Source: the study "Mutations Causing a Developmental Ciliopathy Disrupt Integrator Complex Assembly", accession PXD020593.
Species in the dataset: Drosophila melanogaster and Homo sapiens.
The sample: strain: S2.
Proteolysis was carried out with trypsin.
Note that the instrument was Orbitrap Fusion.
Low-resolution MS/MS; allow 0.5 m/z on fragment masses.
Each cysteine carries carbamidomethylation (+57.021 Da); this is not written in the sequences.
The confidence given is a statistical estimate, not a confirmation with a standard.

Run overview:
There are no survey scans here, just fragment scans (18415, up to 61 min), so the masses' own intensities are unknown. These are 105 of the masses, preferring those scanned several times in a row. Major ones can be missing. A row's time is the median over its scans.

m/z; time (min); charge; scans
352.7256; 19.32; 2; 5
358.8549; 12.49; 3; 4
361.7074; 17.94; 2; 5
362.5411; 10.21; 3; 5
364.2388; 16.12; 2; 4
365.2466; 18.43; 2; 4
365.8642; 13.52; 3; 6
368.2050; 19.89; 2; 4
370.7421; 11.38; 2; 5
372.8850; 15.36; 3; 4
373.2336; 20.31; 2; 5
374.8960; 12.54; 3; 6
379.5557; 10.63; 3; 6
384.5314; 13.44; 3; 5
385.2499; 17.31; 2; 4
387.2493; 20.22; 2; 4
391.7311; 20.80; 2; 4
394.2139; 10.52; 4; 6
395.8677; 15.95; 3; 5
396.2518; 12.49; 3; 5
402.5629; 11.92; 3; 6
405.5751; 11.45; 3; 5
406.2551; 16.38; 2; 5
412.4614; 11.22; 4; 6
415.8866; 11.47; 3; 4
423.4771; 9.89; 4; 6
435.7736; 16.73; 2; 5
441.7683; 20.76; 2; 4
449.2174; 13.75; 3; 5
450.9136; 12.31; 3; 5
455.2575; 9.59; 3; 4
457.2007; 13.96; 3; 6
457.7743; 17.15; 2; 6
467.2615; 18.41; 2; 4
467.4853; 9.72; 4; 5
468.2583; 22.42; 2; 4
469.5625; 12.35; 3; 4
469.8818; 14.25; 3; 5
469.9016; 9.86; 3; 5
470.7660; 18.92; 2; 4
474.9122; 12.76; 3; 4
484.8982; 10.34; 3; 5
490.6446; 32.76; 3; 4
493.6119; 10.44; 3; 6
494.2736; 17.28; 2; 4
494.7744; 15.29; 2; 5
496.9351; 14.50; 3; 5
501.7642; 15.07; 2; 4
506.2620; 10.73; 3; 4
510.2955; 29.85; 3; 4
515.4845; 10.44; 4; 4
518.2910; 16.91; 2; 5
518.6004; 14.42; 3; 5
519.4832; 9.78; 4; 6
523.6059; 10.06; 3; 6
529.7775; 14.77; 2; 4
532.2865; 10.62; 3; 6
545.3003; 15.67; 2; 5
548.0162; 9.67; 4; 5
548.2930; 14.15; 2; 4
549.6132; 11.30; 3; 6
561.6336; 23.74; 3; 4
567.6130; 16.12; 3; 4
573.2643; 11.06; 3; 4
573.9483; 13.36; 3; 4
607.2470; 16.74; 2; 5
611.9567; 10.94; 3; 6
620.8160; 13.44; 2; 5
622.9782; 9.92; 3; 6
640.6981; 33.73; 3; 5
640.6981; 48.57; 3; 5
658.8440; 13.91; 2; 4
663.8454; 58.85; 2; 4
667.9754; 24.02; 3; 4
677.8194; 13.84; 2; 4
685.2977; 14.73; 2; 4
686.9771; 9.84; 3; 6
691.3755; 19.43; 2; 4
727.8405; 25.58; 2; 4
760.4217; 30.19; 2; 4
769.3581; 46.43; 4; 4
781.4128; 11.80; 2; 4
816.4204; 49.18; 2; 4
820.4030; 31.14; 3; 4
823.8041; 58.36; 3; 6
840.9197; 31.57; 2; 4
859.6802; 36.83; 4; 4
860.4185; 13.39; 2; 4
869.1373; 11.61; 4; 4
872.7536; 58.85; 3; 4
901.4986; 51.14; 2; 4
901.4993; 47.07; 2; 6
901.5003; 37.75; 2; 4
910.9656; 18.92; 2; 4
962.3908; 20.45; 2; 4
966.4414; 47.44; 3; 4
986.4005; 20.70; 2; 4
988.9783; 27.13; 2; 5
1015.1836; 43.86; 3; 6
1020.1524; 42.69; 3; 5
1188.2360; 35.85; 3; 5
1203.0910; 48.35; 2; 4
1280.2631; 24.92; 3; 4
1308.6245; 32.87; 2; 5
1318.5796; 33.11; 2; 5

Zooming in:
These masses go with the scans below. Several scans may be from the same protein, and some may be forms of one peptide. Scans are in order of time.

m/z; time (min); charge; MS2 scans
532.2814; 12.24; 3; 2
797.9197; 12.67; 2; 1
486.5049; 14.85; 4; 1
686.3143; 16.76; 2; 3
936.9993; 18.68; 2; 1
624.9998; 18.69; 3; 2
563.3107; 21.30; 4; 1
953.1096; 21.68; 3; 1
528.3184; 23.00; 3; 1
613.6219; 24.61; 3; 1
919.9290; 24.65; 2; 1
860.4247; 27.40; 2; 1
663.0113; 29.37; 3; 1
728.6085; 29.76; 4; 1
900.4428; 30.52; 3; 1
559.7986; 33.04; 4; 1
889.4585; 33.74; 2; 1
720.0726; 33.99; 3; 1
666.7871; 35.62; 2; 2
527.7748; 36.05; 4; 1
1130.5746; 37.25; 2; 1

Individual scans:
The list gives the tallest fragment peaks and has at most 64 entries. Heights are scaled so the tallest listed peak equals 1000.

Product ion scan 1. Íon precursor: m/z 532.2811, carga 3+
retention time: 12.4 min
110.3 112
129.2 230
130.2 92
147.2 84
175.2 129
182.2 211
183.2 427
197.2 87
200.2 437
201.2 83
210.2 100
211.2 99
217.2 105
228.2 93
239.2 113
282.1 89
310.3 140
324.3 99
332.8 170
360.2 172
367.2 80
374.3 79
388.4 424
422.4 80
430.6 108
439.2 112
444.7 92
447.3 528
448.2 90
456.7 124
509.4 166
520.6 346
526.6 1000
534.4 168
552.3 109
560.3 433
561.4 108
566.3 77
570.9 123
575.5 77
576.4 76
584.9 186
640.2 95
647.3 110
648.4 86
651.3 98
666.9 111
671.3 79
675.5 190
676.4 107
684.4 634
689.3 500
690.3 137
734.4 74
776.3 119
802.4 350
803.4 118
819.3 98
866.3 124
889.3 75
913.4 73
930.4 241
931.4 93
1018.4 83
Assigned peaks: p-H2O+++ = 526.6; y12++ = 684.4; y4+ = 447.3; y6+ = 689.3; a2+ = 200.2; y5+ = 560.3; b7-H2O++ = 388.4; y7+ = 802.4; y8+ = 930.4; y10++ = 584.9; y3+ = 360.2; y9++ = 534.4; b9-H2O++ = 509.4; y6+ iso1 = 690.3; y1+ = 175.2; y12+++ or y8-H2O++ = 456.7; y7+ iso1 = 803.4; Imm-H = 110.3; b6-H2O+ or b12++ = 647.3; y5+ iso1 = 561.4; b2-H2O+ = 210.2; b2+ = 228.2; y8+ iso1 = 931.4; y4+ iso1 = 448.2; b3-NH3+ = 282.1; y6-H2O+ = 671.3; b8-NH3+ = 889.3; y13++ = 734.4; y8-NH3+ = 913.4
Best candidate: QVAQTHQIEISGQR
Posterior probability: 99%
Alternatives: n/a
Source protein: Replication factor C subunit 3 (RfC38, Q7KLW6)

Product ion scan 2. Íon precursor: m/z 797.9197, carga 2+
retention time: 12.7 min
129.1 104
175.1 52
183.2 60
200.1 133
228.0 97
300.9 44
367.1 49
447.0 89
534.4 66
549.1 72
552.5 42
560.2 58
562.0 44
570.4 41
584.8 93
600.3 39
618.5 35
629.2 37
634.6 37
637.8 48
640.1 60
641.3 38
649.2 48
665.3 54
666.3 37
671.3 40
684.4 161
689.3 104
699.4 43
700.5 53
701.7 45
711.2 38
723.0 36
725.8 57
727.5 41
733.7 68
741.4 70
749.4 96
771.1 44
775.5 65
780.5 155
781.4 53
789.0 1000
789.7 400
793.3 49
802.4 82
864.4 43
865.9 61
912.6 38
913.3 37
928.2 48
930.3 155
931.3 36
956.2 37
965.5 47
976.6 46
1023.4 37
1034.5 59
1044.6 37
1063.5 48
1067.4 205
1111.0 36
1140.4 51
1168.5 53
Same neutral mass as scan 1, at another charge and at about the same time. Shared peaks include that scan's y1+, y4+, y5+, y6+, y7+, y8+, y10++ and y12++.
Assigned peaks: p-H2O++ = 789.0; p-NH3++ = 789.7; y9+ = 1067.4; y12++ = 684.4; y8+ = 930.3; a2+ = 200.1; y6+ = 689.3; b2+ = 228.0; y10++ = 584.8; y4+ = 447.0; y7+ = 802.4; y5+ = 560.2; b6+ = 665.3; y10+ = 1168.5; y1+ = 175.1; b7+ = 793.3; y6-H2O+ = 671.3; y8+ iso1 = 931.3
Best candidate: QVAQTHQIEISGQR
Posterior probability: 99%
Alternatives: n/a
Source protein: Replication factor C subunit 3 (RfC38, Q7KLW6)

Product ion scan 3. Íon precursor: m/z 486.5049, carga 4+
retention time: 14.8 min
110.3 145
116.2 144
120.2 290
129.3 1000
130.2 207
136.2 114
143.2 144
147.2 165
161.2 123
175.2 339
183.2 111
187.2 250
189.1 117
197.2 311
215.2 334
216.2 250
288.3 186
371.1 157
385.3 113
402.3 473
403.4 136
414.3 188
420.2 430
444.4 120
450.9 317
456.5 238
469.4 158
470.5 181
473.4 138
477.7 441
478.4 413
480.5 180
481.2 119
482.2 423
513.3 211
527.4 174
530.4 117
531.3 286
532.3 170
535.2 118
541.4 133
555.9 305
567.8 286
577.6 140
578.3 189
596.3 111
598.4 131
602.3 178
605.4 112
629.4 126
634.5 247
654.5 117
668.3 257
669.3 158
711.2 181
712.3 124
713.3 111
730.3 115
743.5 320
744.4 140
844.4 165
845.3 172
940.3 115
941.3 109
Assigned peaks: y3+ = 402.3; y10+++ = 420.2; p-H2O++++ = 482.2; y1+ = 175.2; a2+ = 215.2; y12++ = 743.5; y9++ = 555.9; Imm-F = 120.2; y4+ = 531.3; b6-H2O+ = 668.3; y4-H2O+ = 513.3; y2+ = 288.3; y5+ = 602.3; y7+ = 845.3; y9+++ = 371.1; Imm-H = 110.3; y3+ iso1 = 403.4; y10++ = 629.4; y6+ = 730.3; y3-NH3+ = 385.3
Best candidate: ELSKLDFHKDQAENLR
Posterior probability: 99%
Alternatives: n/a
Source protein: Replication factor C subunit 3 (RfC38, Q7KLW6)

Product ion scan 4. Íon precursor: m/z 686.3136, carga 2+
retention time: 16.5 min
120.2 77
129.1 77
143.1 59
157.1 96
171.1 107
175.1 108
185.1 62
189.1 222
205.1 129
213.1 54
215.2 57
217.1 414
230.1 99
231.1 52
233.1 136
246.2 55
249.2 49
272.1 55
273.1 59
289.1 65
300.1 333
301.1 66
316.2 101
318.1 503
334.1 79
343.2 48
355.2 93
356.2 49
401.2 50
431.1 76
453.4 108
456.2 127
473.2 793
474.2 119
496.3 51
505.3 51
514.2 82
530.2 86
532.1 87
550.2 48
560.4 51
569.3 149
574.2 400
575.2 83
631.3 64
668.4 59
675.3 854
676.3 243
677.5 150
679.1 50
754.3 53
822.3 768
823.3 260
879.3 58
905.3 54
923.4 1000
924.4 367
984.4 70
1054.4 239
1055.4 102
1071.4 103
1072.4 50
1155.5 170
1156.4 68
Assigned peaks: y8+ = 923.4; y6+ = 675.3; y4+ = 473.2; y7+ = 822.3; b3+ = 318.1; b2+ = 217.1; y5+ = 574.2; y8+ iso1 = 924.4; b3-H2O+ = 300.1; y7+ iso1 = 823.3; y6+ iso1 = 676.3; y9+ = 1054.4; a2+ = 189.1; y10+ = 1155.5; y10-H2O++ = 569.3; y4-NH3+ = 456.2; y4+ iso1 = 474.2; y8-H2O++ = 453.4; y1+ = 175.1; y9+ iso1 = 1055.4; y1-H2O+ = 157.1; b5-H2O+ = 532.1; y5+ iso1 = 575.2; Imm-F = 120.2; b4-H2O+ = 431.1; y10+ iso1 = 1156.4; y2+ = 289.1; y2-NH3+ = 272.1; y8-H2O+ = 905.3; b5+ = 550.2
Best candidate: SETMTFTTPSNR
Posterior probability: 99%
Alternatives: n/a
Source protein: Replication factor C subunit 3 (RfC38, Q7KLW6)

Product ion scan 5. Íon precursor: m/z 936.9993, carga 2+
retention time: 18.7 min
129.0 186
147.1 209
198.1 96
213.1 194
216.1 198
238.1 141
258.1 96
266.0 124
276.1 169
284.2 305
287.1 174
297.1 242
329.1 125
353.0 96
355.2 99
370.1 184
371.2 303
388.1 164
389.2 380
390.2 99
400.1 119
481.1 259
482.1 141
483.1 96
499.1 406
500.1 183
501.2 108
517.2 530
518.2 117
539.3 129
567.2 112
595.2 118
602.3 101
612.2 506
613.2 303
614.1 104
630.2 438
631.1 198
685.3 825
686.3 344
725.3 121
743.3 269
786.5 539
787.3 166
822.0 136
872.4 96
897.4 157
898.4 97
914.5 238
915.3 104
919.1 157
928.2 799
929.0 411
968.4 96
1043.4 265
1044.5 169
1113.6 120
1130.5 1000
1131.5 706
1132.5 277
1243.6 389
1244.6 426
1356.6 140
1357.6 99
Assigned peaks: y10+ = 1130.5; y6+ = 685.3; p-H2O++ = 928.2; y10+ iso1 = 1131.5; y7+ or y14++ = 786.5; b5+ or y4+ = 517.2; b6-H2O+ = 612.2; b6+ = 630.2; b5-H2O+ = 499.1; y11+ = 1243.6; y3+ or b4+ = 389.2; y6+ iso1 = 686.3; b3-H2O+ = 284.2; b4-H2O+ or y3-H2O+ = 371.2; b7+ = 743.3; y9+ = 1043.4; y8+ = 914.5; y1+ = 147.1; b6+ iso1 = 631.1; b2-H2O+ = 213.1; y1-H2O+ = 129.0; y2+ = 276.1; y9+ iso1 = 1044.5; y8-NH3+ = 897.4; b13+ or y12+ = 1356.6; y15++ = 822.0; b7-H2O+ = 725.3; y10-NH3+ = 1113.6; y8+ iso1 = 915.3; a6+ = 602.3; y8-NH3+ iso1 = 898.4; y16++ = 872.4; y2-H2O+ = 258.1
Best candidate: ETASQIISEQTPAKLEK
Posterior probability: 99%
Alternatives: n/a
Source protein: Replication factor C subunit 3 (RfC38, Q7KLW6)

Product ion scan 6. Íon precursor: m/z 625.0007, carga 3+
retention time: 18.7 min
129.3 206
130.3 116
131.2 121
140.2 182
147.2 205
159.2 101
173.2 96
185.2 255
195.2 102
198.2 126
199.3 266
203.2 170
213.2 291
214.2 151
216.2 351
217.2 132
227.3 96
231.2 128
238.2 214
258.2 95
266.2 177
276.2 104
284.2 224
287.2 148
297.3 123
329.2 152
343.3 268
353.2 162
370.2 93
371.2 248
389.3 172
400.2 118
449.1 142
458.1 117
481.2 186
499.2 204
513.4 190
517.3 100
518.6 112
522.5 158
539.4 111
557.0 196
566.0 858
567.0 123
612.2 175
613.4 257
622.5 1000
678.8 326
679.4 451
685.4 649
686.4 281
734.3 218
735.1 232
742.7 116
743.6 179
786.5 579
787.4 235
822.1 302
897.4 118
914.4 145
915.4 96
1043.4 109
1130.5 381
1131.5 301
Same neutral mass as scan 5, at another charge and at about the same time. Shared peaks include scan 5's y1+, y2+, y6+, y8+, y9+, y10+ and y15++.
Assigned peaks: y11++ = 622.5; y10++ = 566.0; y6+ = 685.4; y7+ = 786.5; y10+ = 1130.5; b13++ or y12++ = 678.8; y15++ = 822.1; y10+ iso1 = 1131.5; y6+ iso1 = 686.4; y3-H2O+ or b4-H2O+ = 371.2; y7+ iso1 = 787.4; b3-H2O+ = 284.2; y1+ = 147.2; b5-H2O+ or y4-H2O+ = 499.2; b6-H2O+ = 612.2; y3+ or b4+ = 389.3; y9++ = 522.5; y8+ = 914.4; b2+ = 231.2; y8++ = 458.1; y9+ = 1043.4; y2+ = 276.2; y3++ or b4++ = 195.2; y4+ or b5+ = 517.3; y8+ iso1 = 915.4; y2-H2O+ = 258.2
Best candidate: ETASQIISEQTPAKLEK
Posterior probability: 99%
Alternatives: n/a
Source protein: Replication factor C subunit 3 (RfC38, Q7KLW6)

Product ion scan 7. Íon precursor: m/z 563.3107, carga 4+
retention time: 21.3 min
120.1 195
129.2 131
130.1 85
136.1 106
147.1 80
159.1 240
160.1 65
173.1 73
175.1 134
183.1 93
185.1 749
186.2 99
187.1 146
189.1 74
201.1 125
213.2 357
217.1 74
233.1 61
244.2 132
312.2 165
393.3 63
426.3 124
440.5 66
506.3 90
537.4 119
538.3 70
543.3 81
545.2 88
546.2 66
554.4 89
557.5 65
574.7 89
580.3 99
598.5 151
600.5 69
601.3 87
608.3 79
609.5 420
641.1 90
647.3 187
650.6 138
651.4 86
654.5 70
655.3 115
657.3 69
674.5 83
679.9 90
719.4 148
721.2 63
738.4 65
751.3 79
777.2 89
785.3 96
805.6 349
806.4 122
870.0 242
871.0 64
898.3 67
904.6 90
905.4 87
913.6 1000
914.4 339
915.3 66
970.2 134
Assigned peaks: y16++ = 913.6; a2+ = 185.1; y16+++ = 609.5; b2+ = 213.2; y14++ = 805.6; y15++ = 870.0; y17+++ = 647.3; b3+ = 312.2; y10++ = 598.5; y12++ = 719.4; y1+ = 175.1; y17++ = 970.2; y3-H2O+ or y7++ = 426.3; y11++ = 655.3; y13++ = 777.2
Best candidate: VIVISEGDELTKDAQHALRR
Posterior probability: 99%
Alternatives: n/a
Source protein: Replication factor C subunit 3 (RfC38, Q7KLW6)

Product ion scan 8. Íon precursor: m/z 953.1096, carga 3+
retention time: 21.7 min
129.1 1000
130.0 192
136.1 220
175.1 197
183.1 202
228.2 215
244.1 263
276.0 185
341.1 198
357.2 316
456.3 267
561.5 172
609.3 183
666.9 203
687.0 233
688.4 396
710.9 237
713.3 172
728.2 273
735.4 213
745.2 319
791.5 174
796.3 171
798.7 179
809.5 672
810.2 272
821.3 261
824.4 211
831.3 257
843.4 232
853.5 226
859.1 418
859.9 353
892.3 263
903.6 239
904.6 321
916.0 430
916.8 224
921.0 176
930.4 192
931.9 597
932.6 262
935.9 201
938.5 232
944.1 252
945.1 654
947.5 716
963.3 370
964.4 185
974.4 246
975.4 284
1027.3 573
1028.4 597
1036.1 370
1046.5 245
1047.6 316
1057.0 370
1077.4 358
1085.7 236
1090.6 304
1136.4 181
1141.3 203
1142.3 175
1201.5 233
Assigned peaks: b14++ = 809.5; y9+ = 1027.3; b16++ = 916.0; b15++ = 859.1; b6+ or b12++ = 688.4; y18++ = 1036.1; b13++ = 745.2; b3+ = 357.2; y6+ = 728.2; y14++ = 810.2; b4+ = 456.3; y15++ = 892.3; b19+++ = 710.9; y19++ = 1085.7; y21++ = 1201.5; y7+ = 843.4; Imm-Y = 136.1; b2+ = 228.2; y10+ = 1141.3; y1+ = 175.1; y8+ = 930.4; y20++ = 1136.4; y10+ iso1 = 1142.3
Best candidate: KVEVMTVSSNYHLEVNPSDAGM[Oxidation]YDR
Posterior probability: 99%
Alternatives: n/a
Source protein: Replication factor C subunit 3 (RfC38, Q7KLW6)

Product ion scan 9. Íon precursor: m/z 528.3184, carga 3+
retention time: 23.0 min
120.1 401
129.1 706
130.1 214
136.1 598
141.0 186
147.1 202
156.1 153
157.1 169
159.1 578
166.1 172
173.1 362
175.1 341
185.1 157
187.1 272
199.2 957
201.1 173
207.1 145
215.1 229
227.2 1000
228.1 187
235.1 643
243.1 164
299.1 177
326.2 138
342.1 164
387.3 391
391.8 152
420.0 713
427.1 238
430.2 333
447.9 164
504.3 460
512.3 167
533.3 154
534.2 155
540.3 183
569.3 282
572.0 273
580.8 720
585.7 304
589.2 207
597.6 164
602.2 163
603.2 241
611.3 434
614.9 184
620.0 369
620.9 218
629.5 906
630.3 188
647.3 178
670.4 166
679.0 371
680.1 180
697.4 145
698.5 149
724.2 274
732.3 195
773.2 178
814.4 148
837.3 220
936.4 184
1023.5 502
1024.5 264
Assigned peaks: b2+ = 227.2; a2+ = 199.2; y11++ = 629.5; y10++ = 580.8; y11+++ = 420.0; y9+ = 1023.5; y5+ = 611.3; y12++ = 679.0; y1+ = 175.1; b8++ = 430.2; y6+ = 724.2; y9+ iso1 = 1024.5; y3+ = 427.1; y7+ = 837.3; y8+ = 936.4; y4+ = 540.3; b6+ = 647.3; y1-H2O+ = 157.1; y9++ = 512.3; y9+++ = 342.1; b3+ = 326.2
Best candidate: ILVPHSVLLALHDR
Posterior probability: 99%
Alternatives: n/a
Source protein: Set1/Ash2 histone methyltransferase complex subunit ASH2 (ash2, Q94545)

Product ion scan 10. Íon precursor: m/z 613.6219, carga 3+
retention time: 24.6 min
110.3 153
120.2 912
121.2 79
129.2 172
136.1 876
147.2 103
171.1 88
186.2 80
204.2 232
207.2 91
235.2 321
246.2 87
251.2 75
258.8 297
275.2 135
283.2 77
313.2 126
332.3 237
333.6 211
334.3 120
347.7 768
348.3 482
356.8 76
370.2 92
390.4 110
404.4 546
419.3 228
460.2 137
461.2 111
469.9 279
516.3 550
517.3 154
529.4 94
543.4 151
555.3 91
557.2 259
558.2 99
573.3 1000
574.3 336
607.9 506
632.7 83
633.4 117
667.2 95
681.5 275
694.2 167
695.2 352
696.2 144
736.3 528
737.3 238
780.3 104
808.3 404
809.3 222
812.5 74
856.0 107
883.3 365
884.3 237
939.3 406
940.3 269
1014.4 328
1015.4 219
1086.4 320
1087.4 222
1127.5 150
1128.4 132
Assigned peaks: y7+ = 573.3; Imm-F = 120.2; Imm-Y = 136.1; y6+ = 516.3; y8+ = 736.3; p-H2O+++ = 607.9; y9+ = 883.3; b6-NH3+ = 695.2; y7+ iso1 = 574.3; y10+ = 1014.4; y6++ = 258.8; b8-H2O++ = 469.9; y13++ = 681.5; b5-H2O+ = 557.2; y8+ iso1 = 737.3; y4+ = 332.3; y9+ iso1 = 884.3; y2+ = 204.2; y5+ = 419.3; y10+ iso1 = 1015.4; b6-H2O+ = 694.2; y6+ iso1 = 517.3; Imm-H = 110.3; b9-H2O++ = 543.4; y11+ = 1127.5; b6-NH3+ iso1 = 696.2; b4-H2O+ = 460.2; y3+ = 275.2; y11+ iso1 = 1128.4; b3-H2O+ = 313.2; y16++ = 856.0; y1+ = 147.2; y7-H2O+ or y11-H2O++ = 555.3; y12++ = 632.7; y2-H2O+ = 186.2; b6++ = 356.8; y15++ = 812.5
Best candidate: QSDFPHLMFYGPSGAGK
Posterior probability: 99%
Alternatives: n/a
Source protein: Replication factor C subunit 3 (RfC38, Q7KLW6)

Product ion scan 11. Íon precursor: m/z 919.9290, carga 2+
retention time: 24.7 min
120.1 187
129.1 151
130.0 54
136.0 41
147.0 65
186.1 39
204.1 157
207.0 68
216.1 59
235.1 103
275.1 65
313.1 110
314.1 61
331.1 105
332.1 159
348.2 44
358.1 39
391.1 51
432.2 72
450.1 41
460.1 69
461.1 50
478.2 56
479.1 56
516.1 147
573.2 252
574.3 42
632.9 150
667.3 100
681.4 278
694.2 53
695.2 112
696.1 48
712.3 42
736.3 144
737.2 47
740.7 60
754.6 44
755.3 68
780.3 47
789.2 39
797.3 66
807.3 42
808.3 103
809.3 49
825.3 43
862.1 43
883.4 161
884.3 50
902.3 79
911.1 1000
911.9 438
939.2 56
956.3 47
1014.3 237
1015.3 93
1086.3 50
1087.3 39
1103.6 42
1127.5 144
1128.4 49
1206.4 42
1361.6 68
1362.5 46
The same neutral mass as scan 10, at another charge and at about the same time. The peaks in common include scan 10's y6+, y7+, y8+, y9+, y10+, y11+, y12++ and y13++.
Assigned peaks: p-H2O++ = 911.1; y13++ = 681.4; y7+ = 573.2; y10+ = 1014.3; Imm-F = 120.1; y9+ = 883.4; y4+ = 332.1; y2+ = 204.1; y1-H2O+ = 129.1; y12++ = 632.9; y6+ = 516.1; y8+ = 736.3; y11+ = 1127.5; b6-NH3+ = 695.2; b3-H2O+ = 313.1; b3+ = 331.1; b7-NH3+ = 808.3; y10+ iso1 = 1015.3; b4-H2O+ = 460.1; y13+ = 1361.6; a7+ = 797.3; y3+ = 275.1; y1+ = 147.0; b2+ = 216.1; b4+ = 478.2; b6-H2O+ = 694.2; y9+ iso1 = 884.3; b9-NH3+ = 1086.3; y11+ iso1 = 1128.4; b7-NH3+ iso1 = 809.3; b6-NH3+ iso1 = 696.1; y8+ iso1 = 737.2; b8+ = 956.3; y13+ iso1 = 1362.5; b7+ = 825.3; y7+ iso1 = 574.3; b6+ = 712.3; b7-H2O+ = 807.3; b9+ = 1103.6; a4+ = 450.1; Imm-Y = 136.0; y2-H2O+ = 186.1; b9-NH3+ iso1 = 1087.3
Best candidate: QSDFPHLMFYGPSGAGK
Posterior probability: 99%
Alternatives: n/a
Source protein: Replication factor C subunit 3 (RfC38, Q7KLW6)

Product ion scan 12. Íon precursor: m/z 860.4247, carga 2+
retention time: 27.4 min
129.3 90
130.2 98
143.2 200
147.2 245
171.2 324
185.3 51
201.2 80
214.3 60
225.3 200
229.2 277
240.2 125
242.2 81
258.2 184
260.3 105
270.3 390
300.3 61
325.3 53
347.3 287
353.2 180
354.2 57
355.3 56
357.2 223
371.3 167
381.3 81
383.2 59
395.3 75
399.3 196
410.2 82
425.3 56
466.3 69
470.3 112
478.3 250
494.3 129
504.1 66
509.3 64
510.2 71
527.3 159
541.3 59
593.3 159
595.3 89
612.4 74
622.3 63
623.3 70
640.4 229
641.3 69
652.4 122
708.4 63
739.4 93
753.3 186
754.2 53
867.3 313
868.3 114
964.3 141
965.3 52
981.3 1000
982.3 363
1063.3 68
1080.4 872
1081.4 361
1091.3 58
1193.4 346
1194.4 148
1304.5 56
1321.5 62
Assigned peaks: y8+ = 981.3; y9+ = 1080.4; b3+ = 270.3; y8+ iso1 = 982.3; y9+ iso1 = 1081.4; y10+ = 1193.4; b2+ = 171.2; y7+ = 867.3; y3+ = 347.3; y4+ = 478.3; y1+ = 147.2; b6+ = 640.4; a2+ = 143.2; b4+ = 399.3; y6+ = 753.3; a4+ = 371.3; b5+ = 527.3; y5+ = 593.3; y10+ iso1 = 1194.4; y8-NH3+ = 964.3; y11-H2O++ = 652.4; y7+ iso1 = 868.3; y2+ = 260.3; b7+ = 739.4; b4-H2O+ = 381.3; a3+ or y2-H2O+ = 242.2; a6+ = 612.4; b5-NH3+ = 510.2; b6-NH3+ = 623.3; b6+ iso1 = 641.3; y9-NH3+ = 1063.3; b5-H2O+ = 509.3; b6-H2O+ = 622.3; y11+ = 1321.5; y11-NH3+ = 1304.5; y7-H2O++ = 425.3; y6+ iso1 = 754.2; y8-NH3+ iso1 = 965.3
Best candidate: GLVEQLVNNCDMSIK
Posterior probability: 99%
Alternatives: n/a
Source protein: Replication factor C subunit 3 (RfC38, Q7KLW6)

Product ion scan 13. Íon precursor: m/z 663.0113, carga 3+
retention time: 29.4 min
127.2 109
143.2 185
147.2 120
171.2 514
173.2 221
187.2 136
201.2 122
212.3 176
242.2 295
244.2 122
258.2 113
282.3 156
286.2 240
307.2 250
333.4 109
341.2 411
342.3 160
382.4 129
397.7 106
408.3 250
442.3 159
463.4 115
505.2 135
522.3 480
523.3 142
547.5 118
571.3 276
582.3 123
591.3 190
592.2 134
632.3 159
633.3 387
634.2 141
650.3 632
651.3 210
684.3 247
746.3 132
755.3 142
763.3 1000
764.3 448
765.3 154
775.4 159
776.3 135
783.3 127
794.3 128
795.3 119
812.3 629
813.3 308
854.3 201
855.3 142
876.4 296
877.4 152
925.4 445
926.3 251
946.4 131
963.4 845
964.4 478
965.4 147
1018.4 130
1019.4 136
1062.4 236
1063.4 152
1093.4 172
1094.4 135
Assigned peaks: y6+ = 763.3; y8+ = 963.4; y5+ = 650.3; b8+ = 812.3; b2+ = 171.2; y4+ = 522.3; y8+ iso1 = 964.4; y6+ iso1 = 764.3; b9+ = 925.4; y5-NH3+ = 633.3; b8+ iso1 = 813.3; y7+ = 876.4; b3+ = 242.2; b9+ iso1 = 926.3; y2+ = 307.2; y3+ = 408.3; y9+ = 1062.4; y5+ iso1 = 651.3; y5-H2O+ = 632.3; y9+ iso1 = 1063.4; y7+ iso1 = 877.4; y4+ iso1 = 523.3; y5-NH3+ iso1 = 634.2; y4-NH3+ = 505.2; y6-NH3+ = 746.3; y8-NH3+ = 946.4; y6++ = 382.4; b8-H2O+ = 794.3; b6+ = 582.3; y1+ = 147.2; b9++ = 463.4
Best candidate: VAAPNETEIVSILQNTCK
Posterior probability: 99%
Alternatives: n/a
Source protein: Replication factor C subunit 3 (RfC38, Q7KLW6)

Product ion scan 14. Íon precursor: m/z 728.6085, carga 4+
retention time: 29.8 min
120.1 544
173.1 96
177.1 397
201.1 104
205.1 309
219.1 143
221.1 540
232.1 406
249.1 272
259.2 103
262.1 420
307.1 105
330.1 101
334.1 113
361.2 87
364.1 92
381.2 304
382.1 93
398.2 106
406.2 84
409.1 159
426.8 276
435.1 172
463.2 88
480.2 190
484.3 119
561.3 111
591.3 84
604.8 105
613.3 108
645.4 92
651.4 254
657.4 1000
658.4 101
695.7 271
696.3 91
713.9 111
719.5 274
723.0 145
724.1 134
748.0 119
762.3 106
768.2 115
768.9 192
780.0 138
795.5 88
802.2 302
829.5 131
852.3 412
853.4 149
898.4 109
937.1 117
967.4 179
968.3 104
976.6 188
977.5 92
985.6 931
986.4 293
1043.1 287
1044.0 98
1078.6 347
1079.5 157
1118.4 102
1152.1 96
Assigned peaks: y18+++ = 657.4; Imm-F = 120.1; b3+ = 262.1; y8+ = 852.3; y2+ = 232.1; a2+ = 177.1; b2+ = 205.1; a4+ = 381.2; y8++ = 426.8; y19+++ = 695.7; b4+ = 409.1; y8+ iso1 = 853.4; y5+ = 561.3; y7++ = 398.2; y7+ = 795.5; b6-H2O+ or y16+++ = 591.3
Best candidate: GFGFVTFADPTNVNHVLQNGPHTLDGR via the M+1 peak
Posterior probability: 90%
Alternatives: n/a
Source protein: Heterogeneous nuclear ribonucleoprotein 27C (Hrb27C, P48809)

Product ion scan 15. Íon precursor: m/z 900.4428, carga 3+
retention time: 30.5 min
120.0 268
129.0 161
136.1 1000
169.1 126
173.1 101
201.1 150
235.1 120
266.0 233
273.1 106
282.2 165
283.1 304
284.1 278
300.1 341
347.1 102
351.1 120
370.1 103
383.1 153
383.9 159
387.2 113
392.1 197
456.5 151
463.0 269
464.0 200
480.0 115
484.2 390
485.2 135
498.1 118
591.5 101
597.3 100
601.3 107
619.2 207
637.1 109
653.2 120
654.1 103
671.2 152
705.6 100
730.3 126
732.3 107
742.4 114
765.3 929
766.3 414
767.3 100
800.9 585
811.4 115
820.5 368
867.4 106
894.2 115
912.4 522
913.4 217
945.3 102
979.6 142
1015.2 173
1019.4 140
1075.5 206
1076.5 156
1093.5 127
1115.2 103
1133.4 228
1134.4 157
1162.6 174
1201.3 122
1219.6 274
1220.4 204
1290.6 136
Assigned peaks: Imm-Y = 136.1; y7+ = 765.3; y22+++ = 800.9; y8+ = 912.4; y7+ iso1 = 766.3; y4+ = 484.2; b3+ = 300.1; b3-NH3+ = 283.1; y2+ = 284.1; y11+ = 1219.6; Imm-F = 120.0; b11+ = 1133.4; y8+ iso1 = 913.4; y9+ = 1075.5; y11+ iso1 = 1220.4; y10+ = 1162.6; y18++ = 1015.2; y1-H2O+ = 129.0; b11+ iso1 = 1134.4; y9+ iso1 = 1076.5; b7+ = 671.2; y17++ = 979.6; y12+ = 1290.6; y4+ iso1 = 485.2; y20++ = 1093.5; b7-H2O+ or y17+++ = 653.2; b5-NH3+ = 498.1; b8+ = 742.4; b4+ = 387.2; y5+ = 597.3; b13++ = 705.6
Best candidate: NGQSQGVAFEDIYAGSYFPAISIHK
Posterior probability: 99%
Alternatives: n/a
Source protein: Set1/Ash2 histone methyltransferase complex subunit ASH2 (ash2, Q94545)

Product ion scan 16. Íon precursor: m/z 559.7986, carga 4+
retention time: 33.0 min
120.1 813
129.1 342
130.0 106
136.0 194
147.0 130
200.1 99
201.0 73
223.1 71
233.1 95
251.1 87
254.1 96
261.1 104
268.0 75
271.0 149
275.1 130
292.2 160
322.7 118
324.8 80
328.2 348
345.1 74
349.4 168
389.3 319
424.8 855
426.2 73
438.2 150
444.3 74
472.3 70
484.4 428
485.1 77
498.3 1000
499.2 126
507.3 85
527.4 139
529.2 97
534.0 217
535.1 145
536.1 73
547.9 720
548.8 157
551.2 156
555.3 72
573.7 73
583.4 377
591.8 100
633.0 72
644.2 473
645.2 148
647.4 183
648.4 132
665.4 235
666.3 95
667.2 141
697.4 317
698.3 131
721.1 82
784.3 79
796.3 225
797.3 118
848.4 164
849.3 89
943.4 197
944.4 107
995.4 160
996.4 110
Assigned peaks: b8++ = 498.3; b7++ = 424.8; Imm-F = 120.1; b9++ = 547.9; b10++ = 583.4; y1-H2O+ = 129.1; b6++ or b10+++ = 389.3; b17+++ = 697.4; y5+ = 665.4; y6+ = 796.3; y7+ = 943.4; Imm-Y = 136.0; b11++ = 647.4; b7+ = 848.4; b8+ = 995.4; y4+ = 551.2; y3+ = 438.2; y2+ = 275.1; y1+ = 147.0; y6+ iso1 = 797.3; b8+ iso1 = 996.4; y7+ iso1 = 944.4; b2-H2O+ = 233.1; y5+ iso1 = 666.3; b7+ iso1 = 849.3; b2+ = 251.1; b12++ = 721.1; b5++ = 324.8; b4++ = 268.0; p-H2O++++ = 555.3; a2+ = 223.1; y7++ = 472.3
Best candidate: HIFHLEAFVAQFMNIYKK
Posterior probability: 99%
Alternatives: n/a
Source protein: Replication factor C subunit 3 (RfC38, Q7KLW6)

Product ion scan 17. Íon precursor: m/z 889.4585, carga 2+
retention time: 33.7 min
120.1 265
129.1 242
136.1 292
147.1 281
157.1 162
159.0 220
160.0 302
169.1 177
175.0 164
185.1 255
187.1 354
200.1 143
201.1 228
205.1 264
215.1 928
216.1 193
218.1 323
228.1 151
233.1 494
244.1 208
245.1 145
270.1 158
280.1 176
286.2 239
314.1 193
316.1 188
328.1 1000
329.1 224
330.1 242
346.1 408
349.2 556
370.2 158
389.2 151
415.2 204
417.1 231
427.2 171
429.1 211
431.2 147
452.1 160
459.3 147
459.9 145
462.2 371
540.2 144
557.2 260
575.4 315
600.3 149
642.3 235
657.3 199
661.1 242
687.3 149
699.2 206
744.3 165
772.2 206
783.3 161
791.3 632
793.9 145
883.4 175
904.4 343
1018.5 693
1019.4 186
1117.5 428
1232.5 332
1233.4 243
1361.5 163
Assigned peaks: b3-H2O+ = 328.1; y9+ = 1018.5; y7+ = 791.3; y3+ = 349.2; b2+ = 233.1; y10+ = 1117.5; b3+ = 346.1; y4+ = 462.2; y8+ = 904.4; y11+ = 1232.5; y2+ = 218.1; y5+ = 575.4; y1+ = 147.1; a2+ = 205.1; y5-H2O+ = 557.2; y11+ iso1 = 1233.4; y1-H2O+ = 129.1; b6+ = 661.1; b4+ = 417.1; y2-NH3+ = 201.1; y9+ iso1 = 1019.4; y12+ = 1361.5; a4+ = 389.2; y6-NH3+ = 687.3; y2-H2O+ = 200.1
Best candidate: MTLAEDVNLSELIMAK
Posterior probability: 99%
Alternatives: n/a
Source protein: 26S proteasome regulatory subunit 4 (Rpt2, P48601)

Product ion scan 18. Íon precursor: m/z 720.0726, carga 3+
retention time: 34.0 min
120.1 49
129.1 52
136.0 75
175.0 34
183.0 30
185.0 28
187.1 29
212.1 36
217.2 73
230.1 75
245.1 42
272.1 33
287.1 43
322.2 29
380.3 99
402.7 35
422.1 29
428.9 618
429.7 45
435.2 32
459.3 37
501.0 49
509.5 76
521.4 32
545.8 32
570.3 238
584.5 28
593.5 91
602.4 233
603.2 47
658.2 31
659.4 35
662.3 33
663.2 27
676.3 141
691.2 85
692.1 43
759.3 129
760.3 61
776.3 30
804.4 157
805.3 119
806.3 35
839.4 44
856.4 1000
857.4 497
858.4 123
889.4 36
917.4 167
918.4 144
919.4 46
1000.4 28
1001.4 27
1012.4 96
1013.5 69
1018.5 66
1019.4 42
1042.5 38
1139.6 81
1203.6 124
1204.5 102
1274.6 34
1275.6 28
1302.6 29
Assigned peaks: y7+ = 856.4; y7++ = 428.9; y7+ iso1 = 857.4; b10++ = 602.4; b7+ = 917.4; b6+ = 804.4; y6+ = 759.3; b10+ = 1203.6; b10+ iso1 = 1204.5; y6++ = 380.3; y9+ = 1012.4; b10-H2O++ = 593.5; b5+ = 691.2; Imm-Y = 136.0; y9+ iso1 = 1013.5; b8+ = 1018.5; y6+ iso1 = 760.3; Imm-F = 120.1; y7-NH3+ = 839.4; b5+ iso1 = 692.1; b8+ iso1 = 1019.4; b7++ = 459.3; b6++ = 402.7; y1+ = 175.0; y5+ = 662.3; y3+ = 435.2; a6+ = 776.3; b11+ = 1302.6; b8-H2O+ = 1000.4
Best candidate: ERLYELLTQGVPPNLIFR
Posterior probability: 99%
Alternatives: n/a
Source protein: Replication factor C subunit 3 (RfC38, Q7KLW6)

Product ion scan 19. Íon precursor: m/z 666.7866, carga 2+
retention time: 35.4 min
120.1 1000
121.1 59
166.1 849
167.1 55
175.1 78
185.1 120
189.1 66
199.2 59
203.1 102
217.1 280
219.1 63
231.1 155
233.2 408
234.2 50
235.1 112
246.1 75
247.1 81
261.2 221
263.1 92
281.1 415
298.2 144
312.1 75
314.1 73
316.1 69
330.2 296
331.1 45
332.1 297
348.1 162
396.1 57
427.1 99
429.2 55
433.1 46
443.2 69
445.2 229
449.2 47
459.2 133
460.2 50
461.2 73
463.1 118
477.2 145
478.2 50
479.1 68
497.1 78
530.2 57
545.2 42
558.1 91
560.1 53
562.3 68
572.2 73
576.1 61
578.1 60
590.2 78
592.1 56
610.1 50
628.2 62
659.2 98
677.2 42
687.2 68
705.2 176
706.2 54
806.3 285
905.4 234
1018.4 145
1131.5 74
Assigned peaks: y1+ = 166.1; y2+ = 281.1; a2+ = 233.2; b3-H2O+ = 330.2; b2+ = 261.2; b6+ = 705.2; b3+ = 348.1; b4+ = 477.2; b4-H2O+ = 459.2; y2-H2O+ = 263.1; b5+ = 590.2; y4+ = 497.1; b5-H2O+ = 572.2; y4-H2O+ = 479.1; b6-H2O+ = 687.2; a5+ = 562.3; y5+ = 628.2; y3+ = 396.1; b6+ iso1 = 706.2; b4+ iso1 = 478.2; y5-H2O+ = 610.1; a4+ = 449.2
Best candidate: FLSELDMTDDF
Posterior probability: 99%
Alternatives: n/a
Source protein: Replication factor C subunit 3 (RfC38, Q7KLW6)

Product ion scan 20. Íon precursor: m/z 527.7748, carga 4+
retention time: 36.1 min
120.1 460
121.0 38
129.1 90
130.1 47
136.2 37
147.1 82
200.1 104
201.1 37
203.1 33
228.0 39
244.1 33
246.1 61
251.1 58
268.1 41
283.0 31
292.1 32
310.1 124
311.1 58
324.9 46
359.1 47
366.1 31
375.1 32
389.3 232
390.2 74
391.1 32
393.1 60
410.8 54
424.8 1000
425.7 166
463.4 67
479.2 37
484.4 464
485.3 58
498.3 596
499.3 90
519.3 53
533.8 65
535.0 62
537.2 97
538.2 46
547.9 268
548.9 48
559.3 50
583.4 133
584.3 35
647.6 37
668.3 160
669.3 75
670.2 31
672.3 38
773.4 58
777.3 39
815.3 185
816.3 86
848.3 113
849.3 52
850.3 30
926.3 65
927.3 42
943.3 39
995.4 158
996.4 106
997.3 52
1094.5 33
Relative to scan 16, this peptide measures about 128.10 Da lighter. Shared peaks include scan 16's b4++, b7+, b7++, b8+, b8++, b9++, b10++ and y1+. Moved by the same mass: that scan's y3+ to 310.1 (y2+ here), y5+ to 537.2 (y4+ here), y6+ to 668.3 (y5+ here), y7+ to 815.3 (y6+ here).
Assigned peaks: b7++ = 424.8; b8++ = 498.3; Imm-F = 120.1; b9++ = 547.9; b6++ or b10+++ = 389.3; y6+ = 815.3; y5+ = 668.3; b8+ = 995.4; b10++ = 583.4; y2+ = 310.1; b7+ = 848.3; b8+ iso1 = 996.4; b3++ = 200.1; y4+ = 537.2; y1-H2O+ = 129.1; y6+ iso1 = 816.3; y1+ = 147.1; y5+ iso1 = 669.3; b2+ = 251.1; b7+ iso1 = 849.3; y4+ iso1 = 538.2; b4++ = 268.1; y7+ = 943.3; b9+ = 1094.5; y2-H2O+ = 292.1
Best candidate: HIFHLEAFVAQFMNIYK
Posterior probability: 99%
Alternatives: n/a
Source protein: Replication factor C subunit 3 (RfC38, Q7KLW6)

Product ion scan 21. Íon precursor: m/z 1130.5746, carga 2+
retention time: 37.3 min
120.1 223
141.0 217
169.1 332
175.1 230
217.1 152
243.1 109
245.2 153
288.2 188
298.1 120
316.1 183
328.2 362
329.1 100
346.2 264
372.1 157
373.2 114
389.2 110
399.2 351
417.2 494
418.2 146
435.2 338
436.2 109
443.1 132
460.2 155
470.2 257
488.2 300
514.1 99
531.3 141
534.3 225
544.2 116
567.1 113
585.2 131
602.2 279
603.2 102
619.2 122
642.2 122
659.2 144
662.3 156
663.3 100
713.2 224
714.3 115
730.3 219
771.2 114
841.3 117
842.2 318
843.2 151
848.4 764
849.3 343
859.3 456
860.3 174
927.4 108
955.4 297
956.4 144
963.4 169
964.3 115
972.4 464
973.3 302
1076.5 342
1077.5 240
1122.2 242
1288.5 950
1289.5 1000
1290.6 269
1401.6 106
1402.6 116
Assigned peaks: y10+ = 1288.5; y6+ = 848.4; b4+ or y3-H2O+ = 417.2; b9+ = 972.4; b8+ = 859.3; b4-H2O+ = 399.2; y6+ iso1 = 849.3; y8+ = 1076.5; y3+ = 435.2; b2+ = 169.1; b8-NH3+ = 842.2; b9+ iso1 = 973.3; b5+ = 488.2; b9-NH3+ = 955.4; b6+ = 602.2; b5-H2O+ = 470.2; y8+ iso1 = 1077.5; y1+ = 175.1; y4+ = 534.3; b7-NH3+ = 713.2; Imm-F = 120.1; b7+ = 730.3; a2+ = 141.0; y2+ = 288.2; b3+ = 316.1; b8+ iso1 = 860.3; y7+ = 963.4; y5+ = 662.3; a5+ = 460.2; b8-NH3+ iso1 = 843.2; b9-NH3+ iso1 = 956.4; b6-NH3+ = 585.2; b3-H2O+ = 298.1; b8-H2O+ = 841.3; y11+ iso1 = 1402.6; b7-NH3+ iso1 = 714.3; y7+ iso1 = 964.3; a4+ = 389.2; y3+ iso1 = 436.2; y11+ = 1401.6; b6+ iso1 = 603.2
Best candidate: APFTANQEIPDLDWQVFLR
Posterior probability: 99%
Alternatives: n/a
Source protein: Replication factor C subunit 3 (RfC38, Q7KLW6)

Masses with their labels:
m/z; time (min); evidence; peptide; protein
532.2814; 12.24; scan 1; QVAQTHQIEISGQR; RfC38
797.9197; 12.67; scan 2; QVAQTHQIEISGQR; RfC38
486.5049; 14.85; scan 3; ELSKLDFHKDQAENLR; RfC38
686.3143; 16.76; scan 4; SETMTFTTPSNR; RfC38
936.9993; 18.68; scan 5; ETASQIISEQTPAKLEK; RfC38
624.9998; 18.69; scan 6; ETASQIISEQTPAKLEK; RfC38
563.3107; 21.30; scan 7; VIVISEGDELTKDAQHALRR; RfC38
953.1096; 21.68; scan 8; KVEVMTVSSNYHLEVNPSDAGM[Oxidation]YDR; RfC38
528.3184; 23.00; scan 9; ILVPHSVLLALHDR; ash2
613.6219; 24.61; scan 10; QSDFPHLMFYGPSGAGK; RfC38
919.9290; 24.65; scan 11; QSDFPHLMFYGPSGAGK; RfC38
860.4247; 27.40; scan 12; GLVEQLVNNCDMSIK; RfC38
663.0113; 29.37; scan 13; VAAPNETEIVSILQNTCK; RfC38
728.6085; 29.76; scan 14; GFGFVTFADPTNVNHVLQNGPHTLDGR via the M+1 peak; Hrb27C
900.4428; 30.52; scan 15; NGQSQGVAFEDIYAGSYFPAISIHK; ash2
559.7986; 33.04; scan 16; HIFHLEAFVAQFMNIYKK; RfC38
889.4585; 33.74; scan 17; MTLAEDVNLSELIMAK; Rpt2
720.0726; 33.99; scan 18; ERLYELLTQGVPPNLIFR; RfC38
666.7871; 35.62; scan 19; FLSELDMTDDF; RfC38
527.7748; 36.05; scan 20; HIFHLEAFVAQFMNIYK; RfC38
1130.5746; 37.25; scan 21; APFTANQEIPDLDWQVFLR; RfC38

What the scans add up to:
- Scans 1, 2, 3, 4, 5, 6, 7, 8, 10, 11, 12, 13, 16, 18, 19, 20 and 21: 14 peptides of Replication factor C subunit 3 (RfC38, Q7KLW6). These scans cover residues 51-66, 71-87, 108-144, 153-166, 170-189, 223-240, 277-312, 315-347 and 367-395 of its 395 residues.
- Scans 9 and 15: 2 peptides of Set1/Ash2 histone methyltransferase complex subunit ASH2 (ash2, Q94545). These scans cover residues 303-316 and 473-497 of its 556 residues.